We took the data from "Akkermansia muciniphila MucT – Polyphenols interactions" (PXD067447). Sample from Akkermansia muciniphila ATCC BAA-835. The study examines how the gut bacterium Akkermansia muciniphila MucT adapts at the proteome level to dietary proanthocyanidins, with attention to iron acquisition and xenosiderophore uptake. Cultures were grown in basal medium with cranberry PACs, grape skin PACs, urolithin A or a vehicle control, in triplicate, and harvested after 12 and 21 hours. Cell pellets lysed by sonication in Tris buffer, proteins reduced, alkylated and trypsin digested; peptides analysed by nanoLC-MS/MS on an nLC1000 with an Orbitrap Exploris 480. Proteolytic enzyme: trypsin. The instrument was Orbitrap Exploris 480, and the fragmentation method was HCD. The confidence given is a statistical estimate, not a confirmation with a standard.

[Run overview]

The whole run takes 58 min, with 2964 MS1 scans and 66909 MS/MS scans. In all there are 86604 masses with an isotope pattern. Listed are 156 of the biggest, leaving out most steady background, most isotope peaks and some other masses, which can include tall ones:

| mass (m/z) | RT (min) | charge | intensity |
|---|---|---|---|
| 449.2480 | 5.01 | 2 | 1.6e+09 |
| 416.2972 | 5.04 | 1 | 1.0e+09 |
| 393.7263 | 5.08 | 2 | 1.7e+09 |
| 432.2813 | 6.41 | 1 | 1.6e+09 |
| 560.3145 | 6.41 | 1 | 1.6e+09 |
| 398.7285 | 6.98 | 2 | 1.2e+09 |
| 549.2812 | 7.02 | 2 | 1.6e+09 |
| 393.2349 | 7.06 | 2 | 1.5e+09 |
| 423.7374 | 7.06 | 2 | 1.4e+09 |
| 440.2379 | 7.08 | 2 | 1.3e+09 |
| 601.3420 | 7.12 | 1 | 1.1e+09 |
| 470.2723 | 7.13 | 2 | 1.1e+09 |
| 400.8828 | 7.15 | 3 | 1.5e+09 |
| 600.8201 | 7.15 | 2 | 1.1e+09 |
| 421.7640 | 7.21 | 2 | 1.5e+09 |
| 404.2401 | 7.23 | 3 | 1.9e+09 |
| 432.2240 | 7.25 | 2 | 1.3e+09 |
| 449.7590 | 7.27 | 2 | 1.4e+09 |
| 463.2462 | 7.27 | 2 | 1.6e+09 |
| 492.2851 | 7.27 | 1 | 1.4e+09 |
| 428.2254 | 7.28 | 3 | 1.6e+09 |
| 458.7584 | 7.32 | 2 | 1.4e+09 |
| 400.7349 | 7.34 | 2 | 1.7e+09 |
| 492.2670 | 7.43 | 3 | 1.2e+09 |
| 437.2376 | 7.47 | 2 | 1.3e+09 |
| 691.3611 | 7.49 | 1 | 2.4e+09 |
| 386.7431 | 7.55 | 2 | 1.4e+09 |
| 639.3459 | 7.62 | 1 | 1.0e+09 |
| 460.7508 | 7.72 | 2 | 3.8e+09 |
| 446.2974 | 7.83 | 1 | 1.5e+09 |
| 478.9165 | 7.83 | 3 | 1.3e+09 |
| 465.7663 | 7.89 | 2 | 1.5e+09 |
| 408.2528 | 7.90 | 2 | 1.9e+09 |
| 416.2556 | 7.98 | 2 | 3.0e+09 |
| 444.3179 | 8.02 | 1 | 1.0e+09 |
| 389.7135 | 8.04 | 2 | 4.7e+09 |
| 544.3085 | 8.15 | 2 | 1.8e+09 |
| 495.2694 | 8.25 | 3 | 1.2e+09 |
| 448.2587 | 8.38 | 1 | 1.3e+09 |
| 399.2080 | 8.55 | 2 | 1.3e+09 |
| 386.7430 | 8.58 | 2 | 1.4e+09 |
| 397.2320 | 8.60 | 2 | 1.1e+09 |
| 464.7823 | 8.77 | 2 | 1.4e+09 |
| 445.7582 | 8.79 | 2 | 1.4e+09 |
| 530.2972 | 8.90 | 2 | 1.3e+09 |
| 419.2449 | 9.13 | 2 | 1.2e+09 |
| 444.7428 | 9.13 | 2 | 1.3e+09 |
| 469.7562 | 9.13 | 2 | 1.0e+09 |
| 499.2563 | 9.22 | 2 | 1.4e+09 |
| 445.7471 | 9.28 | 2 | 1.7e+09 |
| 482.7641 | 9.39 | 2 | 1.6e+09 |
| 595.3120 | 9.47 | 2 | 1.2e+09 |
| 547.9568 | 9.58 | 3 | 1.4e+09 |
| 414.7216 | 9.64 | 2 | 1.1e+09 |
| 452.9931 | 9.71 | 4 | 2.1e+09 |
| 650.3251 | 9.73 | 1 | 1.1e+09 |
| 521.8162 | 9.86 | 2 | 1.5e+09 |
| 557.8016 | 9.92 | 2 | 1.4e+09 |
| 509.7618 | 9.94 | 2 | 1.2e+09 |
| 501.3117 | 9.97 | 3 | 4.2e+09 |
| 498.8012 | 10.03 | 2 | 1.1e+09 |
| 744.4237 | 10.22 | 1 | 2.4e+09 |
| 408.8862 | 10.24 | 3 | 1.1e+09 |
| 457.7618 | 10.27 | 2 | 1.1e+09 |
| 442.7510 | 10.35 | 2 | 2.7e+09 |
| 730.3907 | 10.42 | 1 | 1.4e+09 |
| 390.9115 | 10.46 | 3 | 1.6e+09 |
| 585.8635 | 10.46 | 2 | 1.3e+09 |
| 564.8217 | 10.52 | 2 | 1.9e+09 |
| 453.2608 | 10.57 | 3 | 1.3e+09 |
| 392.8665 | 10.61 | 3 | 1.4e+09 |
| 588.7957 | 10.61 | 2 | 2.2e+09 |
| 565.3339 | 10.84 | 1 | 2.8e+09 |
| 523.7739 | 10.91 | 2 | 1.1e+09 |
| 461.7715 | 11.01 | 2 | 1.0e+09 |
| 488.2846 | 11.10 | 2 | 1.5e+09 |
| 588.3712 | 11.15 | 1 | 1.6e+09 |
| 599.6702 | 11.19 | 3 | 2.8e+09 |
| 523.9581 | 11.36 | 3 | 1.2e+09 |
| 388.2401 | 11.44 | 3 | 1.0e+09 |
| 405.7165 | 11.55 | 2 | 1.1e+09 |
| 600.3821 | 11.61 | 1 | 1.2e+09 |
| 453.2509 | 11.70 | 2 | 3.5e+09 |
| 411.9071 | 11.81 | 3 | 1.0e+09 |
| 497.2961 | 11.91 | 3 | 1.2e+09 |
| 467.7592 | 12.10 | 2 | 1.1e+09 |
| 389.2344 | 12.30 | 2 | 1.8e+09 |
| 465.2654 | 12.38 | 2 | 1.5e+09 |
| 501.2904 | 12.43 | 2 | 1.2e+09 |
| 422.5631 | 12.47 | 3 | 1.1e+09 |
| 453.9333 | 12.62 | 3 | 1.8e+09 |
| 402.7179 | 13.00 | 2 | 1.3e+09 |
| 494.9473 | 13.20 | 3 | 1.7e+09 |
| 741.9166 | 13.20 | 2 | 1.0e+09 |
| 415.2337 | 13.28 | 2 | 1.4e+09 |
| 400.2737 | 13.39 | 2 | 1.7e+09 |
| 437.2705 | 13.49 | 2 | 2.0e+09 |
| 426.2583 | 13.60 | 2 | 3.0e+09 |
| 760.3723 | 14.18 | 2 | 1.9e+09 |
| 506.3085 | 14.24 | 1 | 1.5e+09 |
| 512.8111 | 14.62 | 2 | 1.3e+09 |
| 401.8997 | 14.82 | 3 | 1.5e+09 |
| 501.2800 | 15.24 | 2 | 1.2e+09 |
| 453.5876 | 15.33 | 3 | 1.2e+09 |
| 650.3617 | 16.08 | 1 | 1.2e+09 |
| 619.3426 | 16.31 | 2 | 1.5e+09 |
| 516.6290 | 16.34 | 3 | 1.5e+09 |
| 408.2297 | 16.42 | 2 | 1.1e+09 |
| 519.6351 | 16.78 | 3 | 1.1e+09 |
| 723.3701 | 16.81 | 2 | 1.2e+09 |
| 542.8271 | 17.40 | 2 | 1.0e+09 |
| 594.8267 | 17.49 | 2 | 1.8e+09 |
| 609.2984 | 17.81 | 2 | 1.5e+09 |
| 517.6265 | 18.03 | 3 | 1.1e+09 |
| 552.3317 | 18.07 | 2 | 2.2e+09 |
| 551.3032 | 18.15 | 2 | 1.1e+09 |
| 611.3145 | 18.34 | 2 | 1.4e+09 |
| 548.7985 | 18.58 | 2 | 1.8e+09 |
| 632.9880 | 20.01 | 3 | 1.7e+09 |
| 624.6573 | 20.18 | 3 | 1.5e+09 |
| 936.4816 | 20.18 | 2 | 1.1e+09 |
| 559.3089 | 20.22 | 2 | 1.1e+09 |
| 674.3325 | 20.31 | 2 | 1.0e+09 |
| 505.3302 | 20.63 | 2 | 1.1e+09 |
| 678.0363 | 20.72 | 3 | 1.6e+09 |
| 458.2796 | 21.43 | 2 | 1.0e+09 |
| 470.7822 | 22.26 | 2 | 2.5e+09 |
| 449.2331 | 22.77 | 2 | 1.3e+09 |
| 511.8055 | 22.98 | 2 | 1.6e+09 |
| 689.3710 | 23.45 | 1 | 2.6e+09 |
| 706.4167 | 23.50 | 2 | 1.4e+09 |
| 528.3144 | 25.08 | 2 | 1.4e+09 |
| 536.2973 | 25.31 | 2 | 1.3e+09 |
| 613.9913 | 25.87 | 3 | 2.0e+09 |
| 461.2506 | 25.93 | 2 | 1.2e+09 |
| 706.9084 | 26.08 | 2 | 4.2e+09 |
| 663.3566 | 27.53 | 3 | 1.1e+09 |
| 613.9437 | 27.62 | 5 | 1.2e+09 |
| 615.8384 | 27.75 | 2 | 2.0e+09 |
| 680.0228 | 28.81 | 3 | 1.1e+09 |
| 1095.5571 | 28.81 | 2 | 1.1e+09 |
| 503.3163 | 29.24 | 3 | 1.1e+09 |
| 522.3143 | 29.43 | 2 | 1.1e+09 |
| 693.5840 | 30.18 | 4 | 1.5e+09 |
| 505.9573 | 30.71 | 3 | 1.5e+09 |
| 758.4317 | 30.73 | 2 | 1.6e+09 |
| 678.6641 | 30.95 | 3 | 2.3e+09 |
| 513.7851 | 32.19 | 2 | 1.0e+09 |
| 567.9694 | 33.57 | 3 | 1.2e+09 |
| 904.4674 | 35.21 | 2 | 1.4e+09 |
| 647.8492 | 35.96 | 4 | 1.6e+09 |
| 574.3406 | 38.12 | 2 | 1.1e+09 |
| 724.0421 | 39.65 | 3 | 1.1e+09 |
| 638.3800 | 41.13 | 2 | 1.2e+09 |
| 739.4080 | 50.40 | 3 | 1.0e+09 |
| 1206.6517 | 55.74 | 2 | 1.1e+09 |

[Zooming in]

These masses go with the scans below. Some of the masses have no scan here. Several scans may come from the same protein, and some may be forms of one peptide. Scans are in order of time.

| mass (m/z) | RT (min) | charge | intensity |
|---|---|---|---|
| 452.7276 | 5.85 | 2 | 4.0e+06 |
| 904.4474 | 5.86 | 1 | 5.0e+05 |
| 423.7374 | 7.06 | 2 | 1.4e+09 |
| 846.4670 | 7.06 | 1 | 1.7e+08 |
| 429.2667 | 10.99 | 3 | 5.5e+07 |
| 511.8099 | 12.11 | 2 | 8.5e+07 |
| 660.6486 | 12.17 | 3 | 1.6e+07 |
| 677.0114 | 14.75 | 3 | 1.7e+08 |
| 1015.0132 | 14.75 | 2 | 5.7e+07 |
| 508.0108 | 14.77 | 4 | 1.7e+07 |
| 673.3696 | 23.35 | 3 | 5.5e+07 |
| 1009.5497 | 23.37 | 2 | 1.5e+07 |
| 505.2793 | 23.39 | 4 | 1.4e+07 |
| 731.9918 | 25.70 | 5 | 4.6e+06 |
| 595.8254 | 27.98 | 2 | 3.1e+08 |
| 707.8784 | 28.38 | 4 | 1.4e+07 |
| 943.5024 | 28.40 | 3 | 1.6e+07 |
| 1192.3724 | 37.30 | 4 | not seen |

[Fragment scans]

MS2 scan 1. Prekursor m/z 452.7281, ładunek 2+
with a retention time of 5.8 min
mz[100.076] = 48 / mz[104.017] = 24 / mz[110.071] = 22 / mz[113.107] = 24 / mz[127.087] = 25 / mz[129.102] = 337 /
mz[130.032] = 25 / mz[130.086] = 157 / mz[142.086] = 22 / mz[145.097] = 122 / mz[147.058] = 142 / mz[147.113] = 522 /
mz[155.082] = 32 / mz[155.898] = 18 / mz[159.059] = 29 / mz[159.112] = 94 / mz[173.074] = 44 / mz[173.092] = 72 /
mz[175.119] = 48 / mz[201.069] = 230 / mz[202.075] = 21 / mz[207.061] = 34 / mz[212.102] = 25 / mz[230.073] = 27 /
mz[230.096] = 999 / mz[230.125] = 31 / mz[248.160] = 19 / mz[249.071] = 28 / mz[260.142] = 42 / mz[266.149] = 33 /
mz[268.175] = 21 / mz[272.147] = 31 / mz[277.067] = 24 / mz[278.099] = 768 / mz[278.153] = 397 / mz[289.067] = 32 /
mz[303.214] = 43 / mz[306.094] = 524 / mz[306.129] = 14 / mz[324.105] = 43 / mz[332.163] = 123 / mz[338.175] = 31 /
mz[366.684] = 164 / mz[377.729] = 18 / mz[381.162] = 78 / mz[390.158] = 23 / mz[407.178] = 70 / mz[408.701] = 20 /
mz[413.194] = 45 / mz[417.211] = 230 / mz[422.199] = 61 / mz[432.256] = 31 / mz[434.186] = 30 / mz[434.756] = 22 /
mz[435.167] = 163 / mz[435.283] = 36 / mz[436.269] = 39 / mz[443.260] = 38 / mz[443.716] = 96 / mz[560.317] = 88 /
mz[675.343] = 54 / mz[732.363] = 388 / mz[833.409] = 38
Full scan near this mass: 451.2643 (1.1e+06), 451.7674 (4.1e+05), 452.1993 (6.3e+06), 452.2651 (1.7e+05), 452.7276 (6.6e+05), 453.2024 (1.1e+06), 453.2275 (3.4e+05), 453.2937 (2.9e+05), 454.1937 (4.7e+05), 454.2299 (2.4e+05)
Possible identities: {"ATGDQEKR": "very high"}
Fragment annotation: 175.119 is y1, 303.214 is y2, 432.256 is y3, 560.317 is y4, 675.343 is y5, 338.175 is y5 2+, 732.363 is y6, 366.684 is y6 2+, 833.409 is y7, 417.211 is y7 2+, 173.092 is b2, 272.147 is y4-NH3 2+, 408.701 is y7-NH3 2+, 155.082 is b2-H2O, 212.102 is b3-H2O, 145.097 is a2, 443.716 is parent-H2O 2+

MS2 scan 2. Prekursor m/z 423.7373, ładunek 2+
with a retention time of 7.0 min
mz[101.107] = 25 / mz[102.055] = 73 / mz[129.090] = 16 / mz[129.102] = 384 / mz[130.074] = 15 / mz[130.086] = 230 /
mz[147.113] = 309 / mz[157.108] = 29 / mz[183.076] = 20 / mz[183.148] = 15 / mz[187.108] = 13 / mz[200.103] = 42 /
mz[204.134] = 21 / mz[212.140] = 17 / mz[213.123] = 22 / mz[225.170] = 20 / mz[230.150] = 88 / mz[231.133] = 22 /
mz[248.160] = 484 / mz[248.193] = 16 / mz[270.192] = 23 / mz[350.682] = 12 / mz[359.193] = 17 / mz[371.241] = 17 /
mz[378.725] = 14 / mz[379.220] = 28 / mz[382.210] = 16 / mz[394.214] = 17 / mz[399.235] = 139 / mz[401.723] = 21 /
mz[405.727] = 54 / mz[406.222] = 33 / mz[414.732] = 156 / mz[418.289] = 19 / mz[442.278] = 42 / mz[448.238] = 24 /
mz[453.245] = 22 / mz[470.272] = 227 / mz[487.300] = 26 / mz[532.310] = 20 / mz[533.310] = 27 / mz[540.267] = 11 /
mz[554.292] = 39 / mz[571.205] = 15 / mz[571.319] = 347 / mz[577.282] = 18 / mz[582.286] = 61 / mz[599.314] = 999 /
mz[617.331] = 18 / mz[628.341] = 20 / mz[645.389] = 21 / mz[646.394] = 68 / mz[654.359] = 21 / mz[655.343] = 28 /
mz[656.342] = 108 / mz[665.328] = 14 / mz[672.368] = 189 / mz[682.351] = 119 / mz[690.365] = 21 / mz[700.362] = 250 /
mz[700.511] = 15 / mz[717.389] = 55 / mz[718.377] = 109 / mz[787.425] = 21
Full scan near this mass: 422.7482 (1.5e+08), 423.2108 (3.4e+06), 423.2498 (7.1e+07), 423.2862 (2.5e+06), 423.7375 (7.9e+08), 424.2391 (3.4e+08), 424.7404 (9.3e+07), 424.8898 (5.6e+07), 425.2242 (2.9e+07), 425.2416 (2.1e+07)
Possible identities: {"RIEAETK": "very high"}
Fragment annotation: 147.113 is y1, 248.160 is y2, 448.238 is y4, 577.282 is y5, 690.365 is y6, 270.192 is b2, 399.235 is b3, 470.272 is b4, 599.314 is b5, 700.362 is b6, 350.682 is b6 2+, 129.102 is y1-H2O, 130.086 is y1-NH3, 230.150 is y2-H2O, 231.133 is y2-NH3, 359.193 is y3-H2O, 382.210 is b3-NH3, 453.245 is b4-NH3, 582.286 is b5-NH3, 682.351 is b6-H2O, 371.241 is a3, 442.278 is a4, 571.319 is a5, 672.368 is a6, 414.732 is parent-H2O 2+, 101.107 is immonium K, 102.055 is immonium E

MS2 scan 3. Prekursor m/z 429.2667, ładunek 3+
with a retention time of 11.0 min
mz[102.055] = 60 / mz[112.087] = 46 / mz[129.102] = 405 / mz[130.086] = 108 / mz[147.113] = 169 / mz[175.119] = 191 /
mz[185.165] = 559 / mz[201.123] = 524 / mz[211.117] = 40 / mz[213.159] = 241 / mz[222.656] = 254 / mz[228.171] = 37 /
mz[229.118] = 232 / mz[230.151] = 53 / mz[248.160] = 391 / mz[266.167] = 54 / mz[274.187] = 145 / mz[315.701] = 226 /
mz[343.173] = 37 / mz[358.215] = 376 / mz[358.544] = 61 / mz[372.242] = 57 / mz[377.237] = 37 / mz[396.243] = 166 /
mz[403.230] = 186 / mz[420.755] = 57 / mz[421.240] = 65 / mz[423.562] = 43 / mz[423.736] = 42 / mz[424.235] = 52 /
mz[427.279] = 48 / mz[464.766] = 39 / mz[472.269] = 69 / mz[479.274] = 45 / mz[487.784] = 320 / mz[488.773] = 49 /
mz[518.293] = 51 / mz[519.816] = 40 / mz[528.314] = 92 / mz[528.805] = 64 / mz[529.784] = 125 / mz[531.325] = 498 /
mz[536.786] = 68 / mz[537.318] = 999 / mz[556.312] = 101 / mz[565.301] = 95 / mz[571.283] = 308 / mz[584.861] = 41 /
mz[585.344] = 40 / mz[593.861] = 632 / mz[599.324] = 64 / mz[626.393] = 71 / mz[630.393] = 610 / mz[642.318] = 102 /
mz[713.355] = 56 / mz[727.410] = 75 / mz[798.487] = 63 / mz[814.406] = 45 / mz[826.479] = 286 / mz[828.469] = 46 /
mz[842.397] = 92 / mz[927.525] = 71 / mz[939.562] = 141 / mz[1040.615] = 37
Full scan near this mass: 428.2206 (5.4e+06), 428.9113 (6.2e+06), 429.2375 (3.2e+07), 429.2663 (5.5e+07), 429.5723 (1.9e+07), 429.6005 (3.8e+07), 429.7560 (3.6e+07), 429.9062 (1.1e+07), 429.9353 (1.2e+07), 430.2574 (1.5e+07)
Possible identities: {"VLVKRIEAETK": "very high"}
Fragment annotation: 147.113 is y1, 248.160 is y2, 423.736 is y7 2+, 487.784 is y8 2+, 537.318 is y9 2+, 593.861 is y10 2+, 396.243 is y10 3+, 213.159 is b2, 519.816 is b9 2+, 129.102 is y1-H2O, 130.086 is y1-NH3, 230.151 is y2-H2O, 479.274 is y8-NH3 2+, 528.314 is y9-H2O 2+, 528.805 is y9-NH3 2+, 584.861 is y10-H2O 2+, 585.344 is y10-NH3 2+, 185.165 is a2, 102.055 is immonium E, 112.087 is immonium R-NH3
Likely interfering peptide: ARDLDAAEIRR (3+), giving 175.119 is y1, 343.173 is b3, 571.283 is b5, 642.318 is b6, 713.355 is b7, 842.397 is b8

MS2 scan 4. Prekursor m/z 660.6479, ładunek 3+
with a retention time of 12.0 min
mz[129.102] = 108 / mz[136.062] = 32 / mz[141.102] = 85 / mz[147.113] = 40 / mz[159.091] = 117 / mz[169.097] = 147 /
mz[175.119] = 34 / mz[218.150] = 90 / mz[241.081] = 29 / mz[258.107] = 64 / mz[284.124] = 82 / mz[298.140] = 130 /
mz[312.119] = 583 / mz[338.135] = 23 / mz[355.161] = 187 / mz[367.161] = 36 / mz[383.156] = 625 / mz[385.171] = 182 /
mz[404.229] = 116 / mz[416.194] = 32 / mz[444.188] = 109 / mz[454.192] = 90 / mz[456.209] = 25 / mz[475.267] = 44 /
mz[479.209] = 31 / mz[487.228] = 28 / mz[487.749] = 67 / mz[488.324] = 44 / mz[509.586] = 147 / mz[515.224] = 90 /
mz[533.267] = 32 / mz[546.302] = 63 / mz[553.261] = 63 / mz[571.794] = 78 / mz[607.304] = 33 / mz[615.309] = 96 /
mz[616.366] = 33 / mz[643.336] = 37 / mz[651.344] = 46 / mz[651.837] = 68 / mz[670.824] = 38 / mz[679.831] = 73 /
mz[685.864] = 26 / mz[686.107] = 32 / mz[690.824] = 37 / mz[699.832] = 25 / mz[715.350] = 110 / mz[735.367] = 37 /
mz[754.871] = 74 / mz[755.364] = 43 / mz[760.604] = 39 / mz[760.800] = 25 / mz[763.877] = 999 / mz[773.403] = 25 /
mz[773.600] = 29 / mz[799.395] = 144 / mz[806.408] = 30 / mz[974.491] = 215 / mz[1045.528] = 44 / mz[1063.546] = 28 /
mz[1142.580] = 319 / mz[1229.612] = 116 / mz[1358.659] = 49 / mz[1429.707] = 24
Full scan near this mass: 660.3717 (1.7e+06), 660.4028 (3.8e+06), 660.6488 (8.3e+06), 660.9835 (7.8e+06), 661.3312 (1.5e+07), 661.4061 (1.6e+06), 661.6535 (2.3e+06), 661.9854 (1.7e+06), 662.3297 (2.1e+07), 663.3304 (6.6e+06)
Possible identities: no reliable match

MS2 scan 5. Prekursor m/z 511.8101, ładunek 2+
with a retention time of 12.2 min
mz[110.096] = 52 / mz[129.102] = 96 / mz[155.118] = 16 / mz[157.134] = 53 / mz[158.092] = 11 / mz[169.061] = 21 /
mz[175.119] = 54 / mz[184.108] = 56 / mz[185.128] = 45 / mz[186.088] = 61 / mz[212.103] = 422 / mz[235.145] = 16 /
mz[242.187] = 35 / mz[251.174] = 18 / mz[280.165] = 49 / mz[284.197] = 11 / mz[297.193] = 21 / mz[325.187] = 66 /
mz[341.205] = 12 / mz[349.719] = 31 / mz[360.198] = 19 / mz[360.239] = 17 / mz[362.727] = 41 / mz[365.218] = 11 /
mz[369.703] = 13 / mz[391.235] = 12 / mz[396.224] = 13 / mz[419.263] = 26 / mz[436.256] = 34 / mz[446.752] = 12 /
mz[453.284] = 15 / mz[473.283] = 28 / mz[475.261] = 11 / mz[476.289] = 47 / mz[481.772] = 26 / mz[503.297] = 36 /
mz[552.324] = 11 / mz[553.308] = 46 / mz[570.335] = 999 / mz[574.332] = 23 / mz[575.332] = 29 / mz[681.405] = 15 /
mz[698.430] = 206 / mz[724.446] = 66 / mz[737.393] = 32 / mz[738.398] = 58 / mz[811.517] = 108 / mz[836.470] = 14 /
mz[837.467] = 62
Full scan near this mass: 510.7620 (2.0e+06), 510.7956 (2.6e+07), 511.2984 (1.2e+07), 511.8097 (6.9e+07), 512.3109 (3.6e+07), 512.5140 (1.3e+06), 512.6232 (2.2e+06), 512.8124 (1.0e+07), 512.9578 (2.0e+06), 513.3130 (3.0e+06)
Possible identities: {"(+26)-ANIKPLGQR": "moderate"}
Fragment annotation: 175.119 is y1, 360.198 is y3, 473.283 is y4, 570.335 is y5, 698.430 is y6, 349.719 is y6 2+, 811.517 is y7, 212.103 is b2, 325.187 is b3, 453.284 is b4, 158.092 is y1-NH3, 553.308 is y5-NH3, 681.405 is y6-NH3, 341.205 is y6-NH3 2+, 436.256 is b4-NH3, 184.108 is a2, 297.193 is a3, 503.297 is parent-NH3 2+, 186.088 is internal GQ, 242.187 is internal IK, 396.224 is internal PLGQ

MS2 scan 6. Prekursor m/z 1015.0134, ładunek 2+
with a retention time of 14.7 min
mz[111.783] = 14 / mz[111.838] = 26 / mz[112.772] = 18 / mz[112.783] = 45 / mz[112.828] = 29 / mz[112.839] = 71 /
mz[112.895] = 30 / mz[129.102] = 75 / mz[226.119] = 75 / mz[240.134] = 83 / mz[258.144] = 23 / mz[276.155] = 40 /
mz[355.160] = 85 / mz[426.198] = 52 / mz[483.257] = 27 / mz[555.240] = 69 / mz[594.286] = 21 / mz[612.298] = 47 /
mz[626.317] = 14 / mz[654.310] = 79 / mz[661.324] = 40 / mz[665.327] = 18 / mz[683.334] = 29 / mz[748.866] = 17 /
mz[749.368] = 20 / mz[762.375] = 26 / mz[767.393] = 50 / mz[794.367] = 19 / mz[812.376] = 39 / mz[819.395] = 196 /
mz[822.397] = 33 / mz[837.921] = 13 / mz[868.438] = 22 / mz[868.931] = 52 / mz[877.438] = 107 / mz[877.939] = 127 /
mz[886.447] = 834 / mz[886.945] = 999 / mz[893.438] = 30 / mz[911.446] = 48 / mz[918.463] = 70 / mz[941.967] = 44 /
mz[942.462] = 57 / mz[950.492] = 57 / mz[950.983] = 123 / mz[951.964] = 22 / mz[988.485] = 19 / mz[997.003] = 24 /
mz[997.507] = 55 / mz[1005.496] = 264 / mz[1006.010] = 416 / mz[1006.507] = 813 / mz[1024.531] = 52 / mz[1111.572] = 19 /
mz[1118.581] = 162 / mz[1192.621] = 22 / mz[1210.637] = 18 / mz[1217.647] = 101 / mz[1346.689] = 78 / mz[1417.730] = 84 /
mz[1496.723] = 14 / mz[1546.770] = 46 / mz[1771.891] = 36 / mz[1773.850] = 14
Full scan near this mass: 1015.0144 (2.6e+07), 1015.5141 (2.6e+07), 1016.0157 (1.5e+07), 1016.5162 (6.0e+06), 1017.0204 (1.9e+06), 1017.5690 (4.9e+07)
Possible identities: {"EKPQEAEVISVGTGGRDEK": "very high"}
Fragment annotation: 276.155 is y2, 661.324 is y6, 762.375 is y7, 819.395 is y8, 918.463 is y9, 1005.496 is y10, 1118.581 is y11, 1217.647 is y12, 1346.689 is y13, 1417.730 is y14, 1546.770 is y15, 837.921 is y16 2+, 1771.891 is y17, 886.447 is y17 2+, 950.492 is y18 2+, 258.144 is b2, 483.257 is b4, 612.298 is b5, 683.334 is b6, 812.376 is b7, 911.446 is b8, 1024.531 is b9, 1111.572 is b10, 1210.637 is b11, 877.438 is b17 2+, 941.967 is b18 2+, 129.102 is y1-H2O, 877.939 is y17-NH3 2+, 240.134 is b2-H2O, 594.286 is b5-H2O, 665.327 is b6-H2O, 794.367 is b7-H2O, 893.438 is b8-H2O, 1192.621 is b11-H2O, 868.438 is b17-H2O 2+, 868.931 is b17-NH3 2+, 1006.010 is parent-H2O 2+, 1006.507 is parent-NH3 2+, 226.119 is internal PQ, 355.160 is internal PQE, 426.198 is internal PQEA, 555.240 is internal PQEAE, 654.310 is internal PQEAEV, 886.945 is y17 2+ isotope, 942.462 is b18 2+ isotope

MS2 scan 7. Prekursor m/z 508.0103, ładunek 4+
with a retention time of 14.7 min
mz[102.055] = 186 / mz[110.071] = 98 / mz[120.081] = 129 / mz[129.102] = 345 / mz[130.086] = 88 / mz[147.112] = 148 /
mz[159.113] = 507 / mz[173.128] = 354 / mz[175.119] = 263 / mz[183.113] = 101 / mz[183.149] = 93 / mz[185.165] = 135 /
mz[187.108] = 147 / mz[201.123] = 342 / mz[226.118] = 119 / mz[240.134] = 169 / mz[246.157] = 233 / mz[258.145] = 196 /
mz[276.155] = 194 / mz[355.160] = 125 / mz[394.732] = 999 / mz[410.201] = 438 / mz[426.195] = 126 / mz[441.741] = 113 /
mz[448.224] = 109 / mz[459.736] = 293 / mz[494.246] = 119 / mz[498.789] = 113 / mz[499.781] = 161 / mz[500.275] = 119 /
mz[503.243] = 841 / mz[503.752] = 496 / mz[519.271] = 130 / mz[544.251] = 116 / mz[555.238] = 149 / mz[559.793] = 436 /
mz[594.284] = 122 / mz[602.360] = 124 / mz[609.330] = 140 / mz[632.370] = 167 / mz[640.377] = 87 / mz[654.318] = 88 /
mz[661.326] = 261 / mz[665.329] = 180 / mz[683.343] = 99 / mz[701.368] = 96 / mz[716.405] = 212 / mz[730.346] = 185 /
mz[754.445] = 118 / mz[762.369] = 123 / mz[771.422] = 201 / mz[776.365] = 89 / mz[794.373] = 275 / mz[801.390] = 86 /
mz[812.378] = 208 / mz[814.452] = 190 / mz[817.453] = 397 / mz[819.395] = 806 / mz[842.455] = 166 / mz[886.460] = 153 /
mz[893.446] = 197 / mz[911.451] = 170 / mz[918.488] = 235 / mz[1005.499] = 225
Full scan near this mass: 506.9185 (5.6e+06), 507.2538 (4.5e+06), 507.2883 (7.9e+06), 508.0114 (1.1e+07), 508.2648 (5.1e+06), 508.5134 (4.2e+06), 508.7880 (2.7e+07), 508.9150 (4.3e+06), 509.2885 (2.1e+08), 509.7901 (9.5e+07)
The same neutral mass as scan 6, in a different charge state and at about the same time. Shared peaks include scan 6's b6, b7, b8, y2, y6, y7, y8 and y10.
Possible identities: {"EKPQEAEVISVGTGGRDEK": "very high"}
Fragment annotation: 147.112 is y1, 276.155 is y2, 661.326 is y6, 762.369 is y7, 819.395 is y8, 410.201 is y8 2+, 459.736 is y9 2+, 1005.499 is y10, 503.243 is y10 2+, 559.793 is y11 2+, 609.330 is y12 2+, 258.145 is b2, 683.343 is b6, 812.378 is b7, 911.451 is b8, 129.102 is y1-H2O, 130.086 is y1-NH3, 801.390 is y8-H2O, 494.246 is y10-H2O 2+, 240.134 is b2-H2O, 594.284 is b5-H2O, 665.329 is b6-H2O, 794.373 is b7-H2O, 893.446 is b8-H2O, 102.055 is a1, 503.752 is parent-NH3 4+, 159.113 is internal SV-CO, 173.128 is internal IS-CO, 183.113 is internal IS-H2O, 187.108 is internal SV, 201.123 is internal IS, 226.118 is internal PQ, 355.160 is internal PQE, 426.195 is internal PQEA, 555.238 is internal PQEAE

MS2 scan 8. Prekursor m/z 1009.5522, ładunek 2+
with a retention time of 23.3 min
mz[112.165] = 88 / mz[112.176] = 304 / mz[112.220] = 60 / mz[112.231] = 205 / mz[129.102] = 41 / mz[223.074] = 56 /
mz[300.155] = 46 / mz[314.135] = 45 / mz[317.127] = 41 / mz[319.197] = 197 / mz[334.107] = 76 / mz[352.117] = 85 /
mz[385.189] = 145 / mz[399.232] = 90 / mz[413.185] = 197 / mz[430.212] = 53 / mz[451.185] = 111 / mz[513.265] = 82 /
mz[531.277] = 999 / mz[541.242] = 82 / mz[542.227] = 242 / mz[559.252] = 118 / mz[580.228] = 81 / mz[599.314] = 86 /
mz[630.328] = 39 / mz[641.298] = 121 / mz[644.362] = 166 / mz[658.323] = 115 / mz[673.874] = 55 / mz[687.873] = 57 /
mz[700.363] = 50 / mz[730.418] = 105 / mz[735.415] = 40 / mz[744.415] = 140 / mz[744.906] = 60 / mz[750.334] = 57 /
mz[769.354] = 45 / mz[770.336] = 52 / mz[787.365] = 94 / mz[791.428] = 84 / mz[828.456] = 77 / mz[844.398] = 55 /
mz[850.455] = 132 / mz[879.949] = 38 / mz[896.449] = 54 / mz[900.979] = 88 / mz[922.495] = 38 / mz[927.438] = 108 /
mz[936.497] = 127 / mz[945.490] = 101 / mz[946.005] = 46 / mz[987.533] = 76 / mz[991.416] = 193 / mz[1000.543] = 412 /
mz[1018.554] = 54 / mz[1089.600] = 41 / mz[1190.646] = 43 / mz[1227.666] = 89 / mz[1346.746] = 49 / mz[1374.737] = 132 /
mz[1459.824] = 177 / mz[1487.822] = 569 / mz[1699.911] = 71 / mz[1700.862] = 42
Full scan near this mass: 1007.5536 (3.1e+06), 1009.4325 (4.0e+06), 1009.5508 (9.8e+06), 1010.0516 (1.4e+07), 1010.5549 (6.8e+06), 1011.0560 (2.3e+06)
Compared with scan 2, the neutral mass is about 1171.63 Da heavier. The peaks in common include that scan's b3, b5 and b6. Shifted by that mass, divided by the ion's charge: scan 2's b6 2+ to 936.497 (b18 2+ here).
Possible identities: {"RIEAETKTAGGLFLPDTAK": "very high"}
Fragment annotation: 319.197 is y3, 531.277 is y5, 644.362 is y6, 791.428 is y7, 1018.554 is y10, 1089.600 is y11, 1190.646 is y12, 399.232 is b3, 599.314 is b5, 700.363 is b6, 828.456 is b7, 1000.543 is b9, 1227.666 is b12, 1374.737 is b13, 687.873 is b13 2+, 1487.822 is b14, 744.415 is b14 2+, 1699.911 is b16, 850.455 is b16 2+, 900.979 is b17 2+, 936.497 is b18 2+, 129.102 is y1-H2O, 513.265 is y5-H2O, 922.495 is y18-H2O 2+, 735.415 is b14-H2O 2+, 1346.746 is a13, 1459.824 is a14, 314.135 is internal PDT

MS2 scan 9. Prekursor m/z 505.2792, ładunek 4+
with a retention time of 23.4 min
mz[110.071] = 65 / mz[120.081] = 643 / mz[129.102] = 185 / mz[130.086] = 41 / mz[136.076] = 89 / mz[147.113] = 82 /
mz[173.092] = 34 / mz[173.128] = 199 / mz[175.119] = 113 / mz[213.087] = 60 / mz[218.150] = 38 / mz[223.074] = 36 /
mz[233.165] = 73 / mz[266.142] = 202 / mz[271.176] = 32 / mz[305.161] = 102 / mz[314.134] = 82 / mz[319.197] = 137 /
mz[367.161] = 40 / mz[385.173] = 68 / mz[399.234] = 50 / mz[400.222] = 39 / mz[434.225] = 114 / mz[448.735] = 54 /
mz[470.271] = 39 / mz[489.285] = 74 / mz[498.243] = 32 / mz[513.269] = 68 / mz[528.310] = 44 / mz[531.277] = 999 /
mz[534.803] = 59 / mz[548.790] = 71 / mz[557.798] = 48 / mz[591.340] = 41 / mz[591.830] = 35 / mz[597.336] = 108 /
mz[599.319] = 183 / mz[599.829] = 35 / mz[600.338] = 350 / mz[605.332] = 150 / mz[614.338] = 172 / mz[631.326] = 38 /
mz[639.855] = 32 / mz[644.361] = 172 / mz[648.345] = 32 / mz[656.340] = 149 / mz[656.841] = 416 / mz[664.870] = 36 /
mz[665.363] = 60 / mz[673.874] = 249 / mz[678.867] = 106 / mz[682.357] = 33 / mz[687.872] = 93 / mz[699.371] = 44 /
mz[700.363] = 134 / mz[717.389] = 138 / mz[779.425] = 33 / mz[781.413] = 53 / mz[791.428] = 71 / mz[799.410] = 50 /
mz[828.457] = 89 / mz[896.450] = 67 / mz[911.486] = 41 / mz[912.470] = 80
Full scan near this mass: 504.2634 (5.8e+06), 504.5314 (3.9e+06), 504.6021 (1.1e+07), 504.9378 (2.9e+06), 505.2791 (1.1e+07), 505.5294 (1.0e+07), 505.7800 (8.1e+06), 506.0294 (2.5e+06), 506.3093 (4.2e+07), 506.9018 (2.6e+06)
Same neutral mass as scan 8, in a different charge state and at about the same time. The peaks in common include that scan's b5, b6, b7, b13 2+, y3, y5, y6 and y7.
Possible identities: {"RIEAETKTAGGLFLPDTAK": "very high"}
Fragment annotation: 147.113 is y1, 218.150 is y2, 319.197 is y3, 434.225 is y4, 531.277 is y5, 266.142 is y5 2+, 644.361 is y6, 791.428 is y7, 399.234 is b3, 470.271 is b4, 599.319 is b5, 700.363 is b6, 828.457 is b7, 557.798 is b11 2+, 614.338 is b12 2+, 687.872 is b13 2+, 129.102 is y1-H2O, 130.086 is y1-NH3, 513.269 is y5-H2O, 682.357 is b6-H2O, 911.486 is b8-H2O, 912.470 is b8-NH3, 548.790 is b11-H2O 2+, 605.332 is b12-H2O 2+, 678.867 is b13-H2O 2+, 173.092 is internal TA, 213.087 is internal PD, 314.134 is internal PDT, 385.173 is internal PDTA, 120.081 is immonium F

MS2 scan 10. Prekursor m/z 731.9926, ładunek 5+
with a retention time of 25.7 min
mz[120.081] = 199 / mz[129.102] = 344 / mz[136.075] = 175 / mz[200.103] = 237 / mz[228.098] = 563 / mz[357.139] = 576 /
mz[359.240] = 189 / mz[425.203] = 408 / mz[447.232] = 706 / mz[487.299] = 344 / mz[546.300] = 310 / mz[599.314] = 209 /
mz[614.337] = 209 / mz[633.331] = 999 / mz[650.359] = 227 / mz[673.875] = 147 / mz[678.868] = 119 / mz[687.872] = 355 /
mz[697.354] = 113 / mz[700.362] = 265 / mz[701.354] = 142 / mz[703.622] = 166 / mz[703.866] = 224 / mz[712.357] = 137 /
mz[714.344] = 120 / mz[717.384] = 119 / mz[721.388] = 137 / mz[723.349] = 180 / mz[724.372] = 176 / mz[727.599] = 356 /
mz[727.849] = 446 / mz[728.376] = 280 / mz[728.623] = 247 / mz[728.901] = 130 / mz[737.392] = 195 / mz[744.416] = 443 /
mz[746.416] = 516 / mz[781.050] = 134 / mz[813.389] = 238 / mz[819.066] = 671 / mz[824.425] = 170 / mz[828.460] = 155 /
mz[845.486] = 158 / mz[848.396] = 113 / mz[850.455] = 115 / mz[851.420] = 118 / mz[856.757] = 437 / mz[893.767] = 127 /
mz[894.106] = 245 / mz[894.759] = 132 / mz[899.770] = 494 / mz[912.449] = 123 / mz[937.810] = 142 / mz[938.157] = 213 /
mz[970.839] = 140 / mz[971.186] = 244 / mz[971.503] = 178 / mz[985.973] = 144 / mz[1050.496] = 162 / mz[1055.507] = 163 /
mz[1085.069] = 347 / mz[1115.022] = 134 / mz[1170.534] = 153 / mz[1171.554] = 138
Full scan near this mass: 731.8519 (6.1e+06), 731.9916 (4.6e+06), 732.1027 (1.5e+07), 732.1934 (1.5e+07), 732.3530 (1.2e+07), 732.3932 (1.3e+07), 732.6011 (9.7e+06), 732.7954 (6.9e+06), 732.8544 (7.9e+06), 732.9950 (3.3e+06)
Against scan 8, this peptide measures about 1637.84 Da heavier. Recurring here: scan 8's b5, b6, b7, b13 2+, b14 2+ and b16 2+.
Possible identities: {"RIEAETKTAGGLFLPDTAKEKPQEAEVISVGTGGR": "high"}
Fragment annotation: 447.232 is y5, 546.300 is y6, 633.331 is y7, 746.416 is y8, 845.486 is y9, 1085.069 is y21 2+, 599.314 is b5, 700.362 is b6, 828.460 is b7, 614.337 is b12 2+, 687.872 is b13 2+, 744.416 is b14 2+, 850.455 is b16 2+, 970.839 is b27 3+, 678.868 is b13-H2O 2+, 120.081 is immonium F

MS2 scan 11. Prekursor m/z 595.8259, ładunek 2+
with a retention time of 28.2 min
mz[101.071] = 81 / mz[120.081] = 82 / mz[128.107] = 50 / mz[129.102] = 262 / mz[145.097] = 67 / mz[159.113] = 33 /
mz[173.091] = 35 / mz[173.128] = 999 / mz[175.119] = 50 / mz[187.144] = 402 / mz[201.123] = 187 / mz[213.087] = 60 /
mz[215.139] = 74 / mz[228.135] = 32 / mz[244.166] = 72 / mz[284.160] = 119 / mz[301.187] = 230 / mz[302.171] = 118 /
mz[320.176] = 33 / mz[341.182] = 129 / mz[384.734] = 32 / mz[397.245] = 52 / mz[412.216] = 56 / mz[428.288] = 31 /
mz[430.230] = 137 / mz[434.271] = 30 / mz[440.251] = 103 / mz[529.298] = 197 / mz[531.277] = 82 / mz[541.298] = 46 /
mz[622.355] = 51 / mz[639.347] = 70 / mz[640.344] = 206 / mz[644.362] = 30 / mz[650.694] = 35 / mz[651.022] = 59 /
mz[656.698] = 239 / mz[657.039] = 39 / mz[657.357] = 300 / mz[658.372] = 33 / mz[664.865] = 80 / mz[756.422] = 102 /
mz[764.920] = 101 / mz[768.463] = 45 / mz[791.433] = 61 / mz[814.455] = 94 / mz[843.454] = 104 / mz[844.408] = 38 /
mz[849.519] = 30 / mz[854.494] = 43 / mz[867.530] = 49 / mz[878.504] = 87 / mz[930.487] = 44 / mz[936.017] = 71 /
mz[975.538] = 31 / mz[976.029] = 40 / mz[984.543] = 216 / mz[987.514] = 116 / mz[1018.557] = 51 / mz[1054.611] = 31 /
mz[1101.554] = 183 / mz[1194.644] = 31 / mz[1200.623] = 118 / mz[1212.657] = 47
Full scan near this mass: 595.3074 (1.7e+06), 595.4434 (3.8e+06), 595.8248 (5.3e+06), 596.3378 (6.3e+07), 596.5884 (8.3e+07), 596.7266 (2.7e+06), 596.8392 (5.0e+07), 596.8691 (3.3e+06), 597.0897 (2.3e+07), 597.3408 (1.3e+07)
Relative to scan 9, this peptide measures about 827.45 Da lighter. Shared peaks include that scan's y5, y6 and y7.
Possible identities: {"TAGGLFLPDTAK": "high"}
Fragment annotation: 531.277 is y5, 644.362 is y6, 791.433 is y7, 1018.557 is y10, 173.091 is b2, 129.102 is y1-H2O, 201.123 is y2-NH3, 301.187 is y3-H2O, 302.171 is y3-NH3, 145.097 is a2, 120.081 is immonium F
Likely interfering peptide: SITLPDKVTVKVNGSSVQVEGPK (4+), giving 244.166 is y2, 430.230 is y4, 529.298 is y5, 657.357 is y6, 756.422 is y7, 843.454 is y8, 854.494 is b8, 930.487 is y9, 987.514 is y10, 1054.611 is b10, 1101.554 is y11, 1200.623 is y12

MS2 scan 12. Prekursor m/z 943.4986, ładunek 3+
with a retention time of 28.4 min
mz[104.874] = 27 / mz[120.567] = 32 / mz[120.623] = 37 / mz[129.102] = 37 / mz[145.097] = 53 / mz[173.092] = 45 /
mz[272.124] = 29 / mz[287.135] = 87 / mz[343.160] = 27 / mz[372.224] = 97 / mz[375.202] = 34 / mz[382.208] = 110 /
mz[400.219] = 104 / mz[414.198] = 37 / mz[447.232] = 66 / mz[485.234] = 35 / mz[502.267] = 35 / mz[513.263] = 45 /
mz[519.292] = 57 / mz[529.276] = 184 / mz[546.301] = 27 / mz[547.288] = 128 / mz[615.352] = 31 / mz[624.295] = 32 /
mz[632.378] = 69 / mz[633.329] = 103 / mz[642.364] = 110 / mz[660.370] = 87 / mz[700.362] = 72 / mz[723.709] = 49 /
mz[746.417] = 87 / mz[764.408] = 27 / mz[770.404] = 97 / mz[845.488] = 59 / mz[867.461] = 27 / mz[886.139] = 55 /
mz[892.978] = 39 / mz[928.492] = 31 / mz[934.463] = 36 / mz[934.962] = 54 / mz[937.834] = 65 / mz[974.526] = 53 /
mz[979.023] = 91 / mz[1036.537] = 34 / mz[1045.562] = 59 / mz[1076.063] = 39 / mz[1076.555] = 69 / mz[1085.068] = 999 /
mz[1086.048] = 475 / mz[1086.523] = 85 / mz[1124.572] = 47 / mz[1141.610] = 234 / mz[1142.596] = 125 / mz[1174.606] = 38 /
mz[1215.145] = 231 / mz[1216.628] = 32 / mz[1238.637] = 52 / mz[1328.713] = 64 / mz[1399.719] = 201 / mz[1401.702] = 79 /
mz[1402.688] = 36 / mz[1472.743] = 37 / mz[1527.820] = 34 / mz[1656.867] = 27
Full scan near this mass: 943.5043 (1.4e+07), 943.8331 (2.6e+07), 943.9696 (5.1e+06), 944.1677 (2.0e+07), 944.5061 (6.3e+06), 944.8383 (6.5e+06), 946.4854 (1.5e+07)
Against scan 10, the neutral mass is about 827.45 Da lighter. The peaks in common include that scan's y5, y6, y7, y8, y9 and y21 2+.
Possible identities: {"TAGGLFLPDTAKEKPQEAEVISVGTGGR": "very high"}
Fragment annotation: 447.232 is y5, 546.301 is y6, 633.329 is y7, 746.417 is y8, 845.488 is y9, 974.526 is y10, 1045.562 is y11, 1174.606 is y12, 1399.719 is y14, 700.362 is y14 2+, 1527.820 is y15, 764.408 is y15 2+, 1656.867 is y16, 892.978 is y17 2+, 928.492 is y18 2+, 979.023 is y19 2+, 1036.537 is y20 2+, 1085.068 is y21 2+, 1141.610 is y22 2+, 1215.145 is y23 2+, 1328.713 is y26 2+, 886.139 is y26 3+, 173.092 is b2, 287.135 is b4, 400.219 is b5, 547.288 is b6, 660.370 is b7, 1076.063 is y21-H2O 2+, 1076.555 is y21-NH3 2+, 382.208 is b5-H2O, 529.276 is b6-H2O, 642.364 is b7-H2O, 145.097 is a2, 372.224 is a5, 519.292 is a6, 632.378 is a7, 937.834 is parent-NH3 3+, 375.202 is internal GGLF, 513.263 is internal PDTAK

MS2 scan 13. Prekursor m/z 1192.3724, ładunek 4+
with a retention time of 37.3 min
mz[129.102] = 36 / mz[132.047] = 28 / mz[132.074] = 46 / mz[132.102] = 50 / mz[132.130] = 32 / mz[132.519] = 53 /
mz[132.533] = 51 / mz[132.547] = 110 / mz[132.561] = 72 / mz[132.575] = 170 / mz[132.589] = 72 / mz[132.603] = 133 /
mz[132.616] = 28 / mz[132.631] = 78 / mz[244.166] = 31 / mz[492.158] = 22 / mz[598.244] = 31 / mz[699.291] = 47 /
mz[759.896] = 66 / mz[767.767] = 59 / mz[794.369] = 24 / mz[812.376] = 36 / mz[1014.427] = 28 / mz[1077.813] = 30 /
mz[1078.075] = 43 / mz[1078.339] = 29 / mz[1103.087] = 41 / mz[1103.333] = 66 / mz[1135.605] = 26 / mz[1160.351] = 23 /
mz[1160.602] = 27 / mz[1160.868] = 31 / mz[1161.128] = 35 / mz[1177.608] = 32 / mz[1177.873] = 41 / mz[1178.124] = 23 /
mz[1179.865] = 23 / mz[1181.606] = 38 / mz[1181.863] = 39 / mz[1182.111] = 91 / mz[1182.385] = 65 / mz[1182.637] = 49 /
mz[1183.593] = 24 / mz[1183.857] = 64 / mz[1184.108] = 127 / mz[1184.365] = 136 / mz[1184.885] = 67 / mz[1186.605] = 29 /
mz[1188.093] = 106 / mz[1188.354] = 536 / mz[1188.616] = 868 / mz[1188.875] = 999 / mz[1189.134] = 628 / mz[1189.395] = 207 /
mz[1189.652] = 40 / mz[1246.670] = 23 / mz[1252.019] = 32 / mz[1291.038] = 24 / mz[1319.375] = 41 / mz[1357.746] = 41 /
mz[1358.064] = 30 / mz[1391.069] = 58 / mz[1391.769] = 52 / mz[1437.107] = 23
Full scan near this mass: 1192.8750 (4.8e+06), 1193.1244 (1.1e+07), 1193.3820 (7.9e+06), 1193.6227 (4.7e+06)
Possible identities: unidentified

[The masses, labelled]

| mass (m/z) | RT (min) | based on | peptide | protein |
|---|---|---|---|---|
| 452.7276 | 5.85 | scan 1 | ATGDQEKR | 4-phytase (B2ULU5) |
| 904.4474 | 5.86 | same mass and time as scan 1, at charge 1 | ATGDQEKR | 4-phytase (B2ULU5) |
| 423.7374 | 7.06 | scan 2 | RIEAETK | groES |
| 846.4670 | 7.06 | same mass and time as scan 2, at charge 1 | RIEAETK | groES |
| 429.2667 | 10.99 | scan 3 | VLVKRIEAETK | groES |
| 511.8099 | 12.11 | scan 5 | (+26)-ANIKPLGQR (uncertain) | groES, if the peptide is right |
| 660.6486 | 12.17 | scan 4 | not assigned | - |
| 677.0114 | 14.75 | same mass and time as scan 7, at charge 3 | EKPQEAEVISVGTGGRDEK | groES |
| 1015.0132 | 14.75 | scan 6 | EKPQEAEVISVGTGGRDEK | groES |
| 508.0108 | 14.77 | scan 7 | EKPQEAEVISVGTGGRDEK | groES |
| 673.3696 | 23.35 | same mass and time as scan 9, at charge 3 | RIEAETKTAGGLFLPDTAK | groES |
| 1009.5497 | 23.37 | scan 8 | RIEAETKTAGGLFLPDTAK | groES |
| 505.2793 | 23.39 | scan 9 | RIEAETKTAGGLFLPDTAK | groES |
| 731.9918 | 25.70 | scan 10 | RIEAETKTAGGLFLPDTAKEKPQEAEVISVGTGGR | groES |
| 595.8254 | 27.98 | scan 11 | TAGGLFLPDTAK | groES |
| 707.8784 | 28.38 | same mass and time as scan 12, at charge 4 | TAGGLFLPDTAKEKPQEAEVISVGTGGR | groES |
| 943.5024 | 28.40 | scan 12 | TAGGLFLPDTAKEKPQEAEVISVGTGGR | groES |
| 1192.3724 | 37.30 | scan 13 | not assigned | - |

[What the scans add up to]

- Scans 2, 3, 6, 7, 8, 9, 10, 11 and 12: 7 peptides of Co-chaperonin GroES (groES, B2UKV7). These scans cover residues 11-52 of its 96 residues. Scan 5 may belong here too.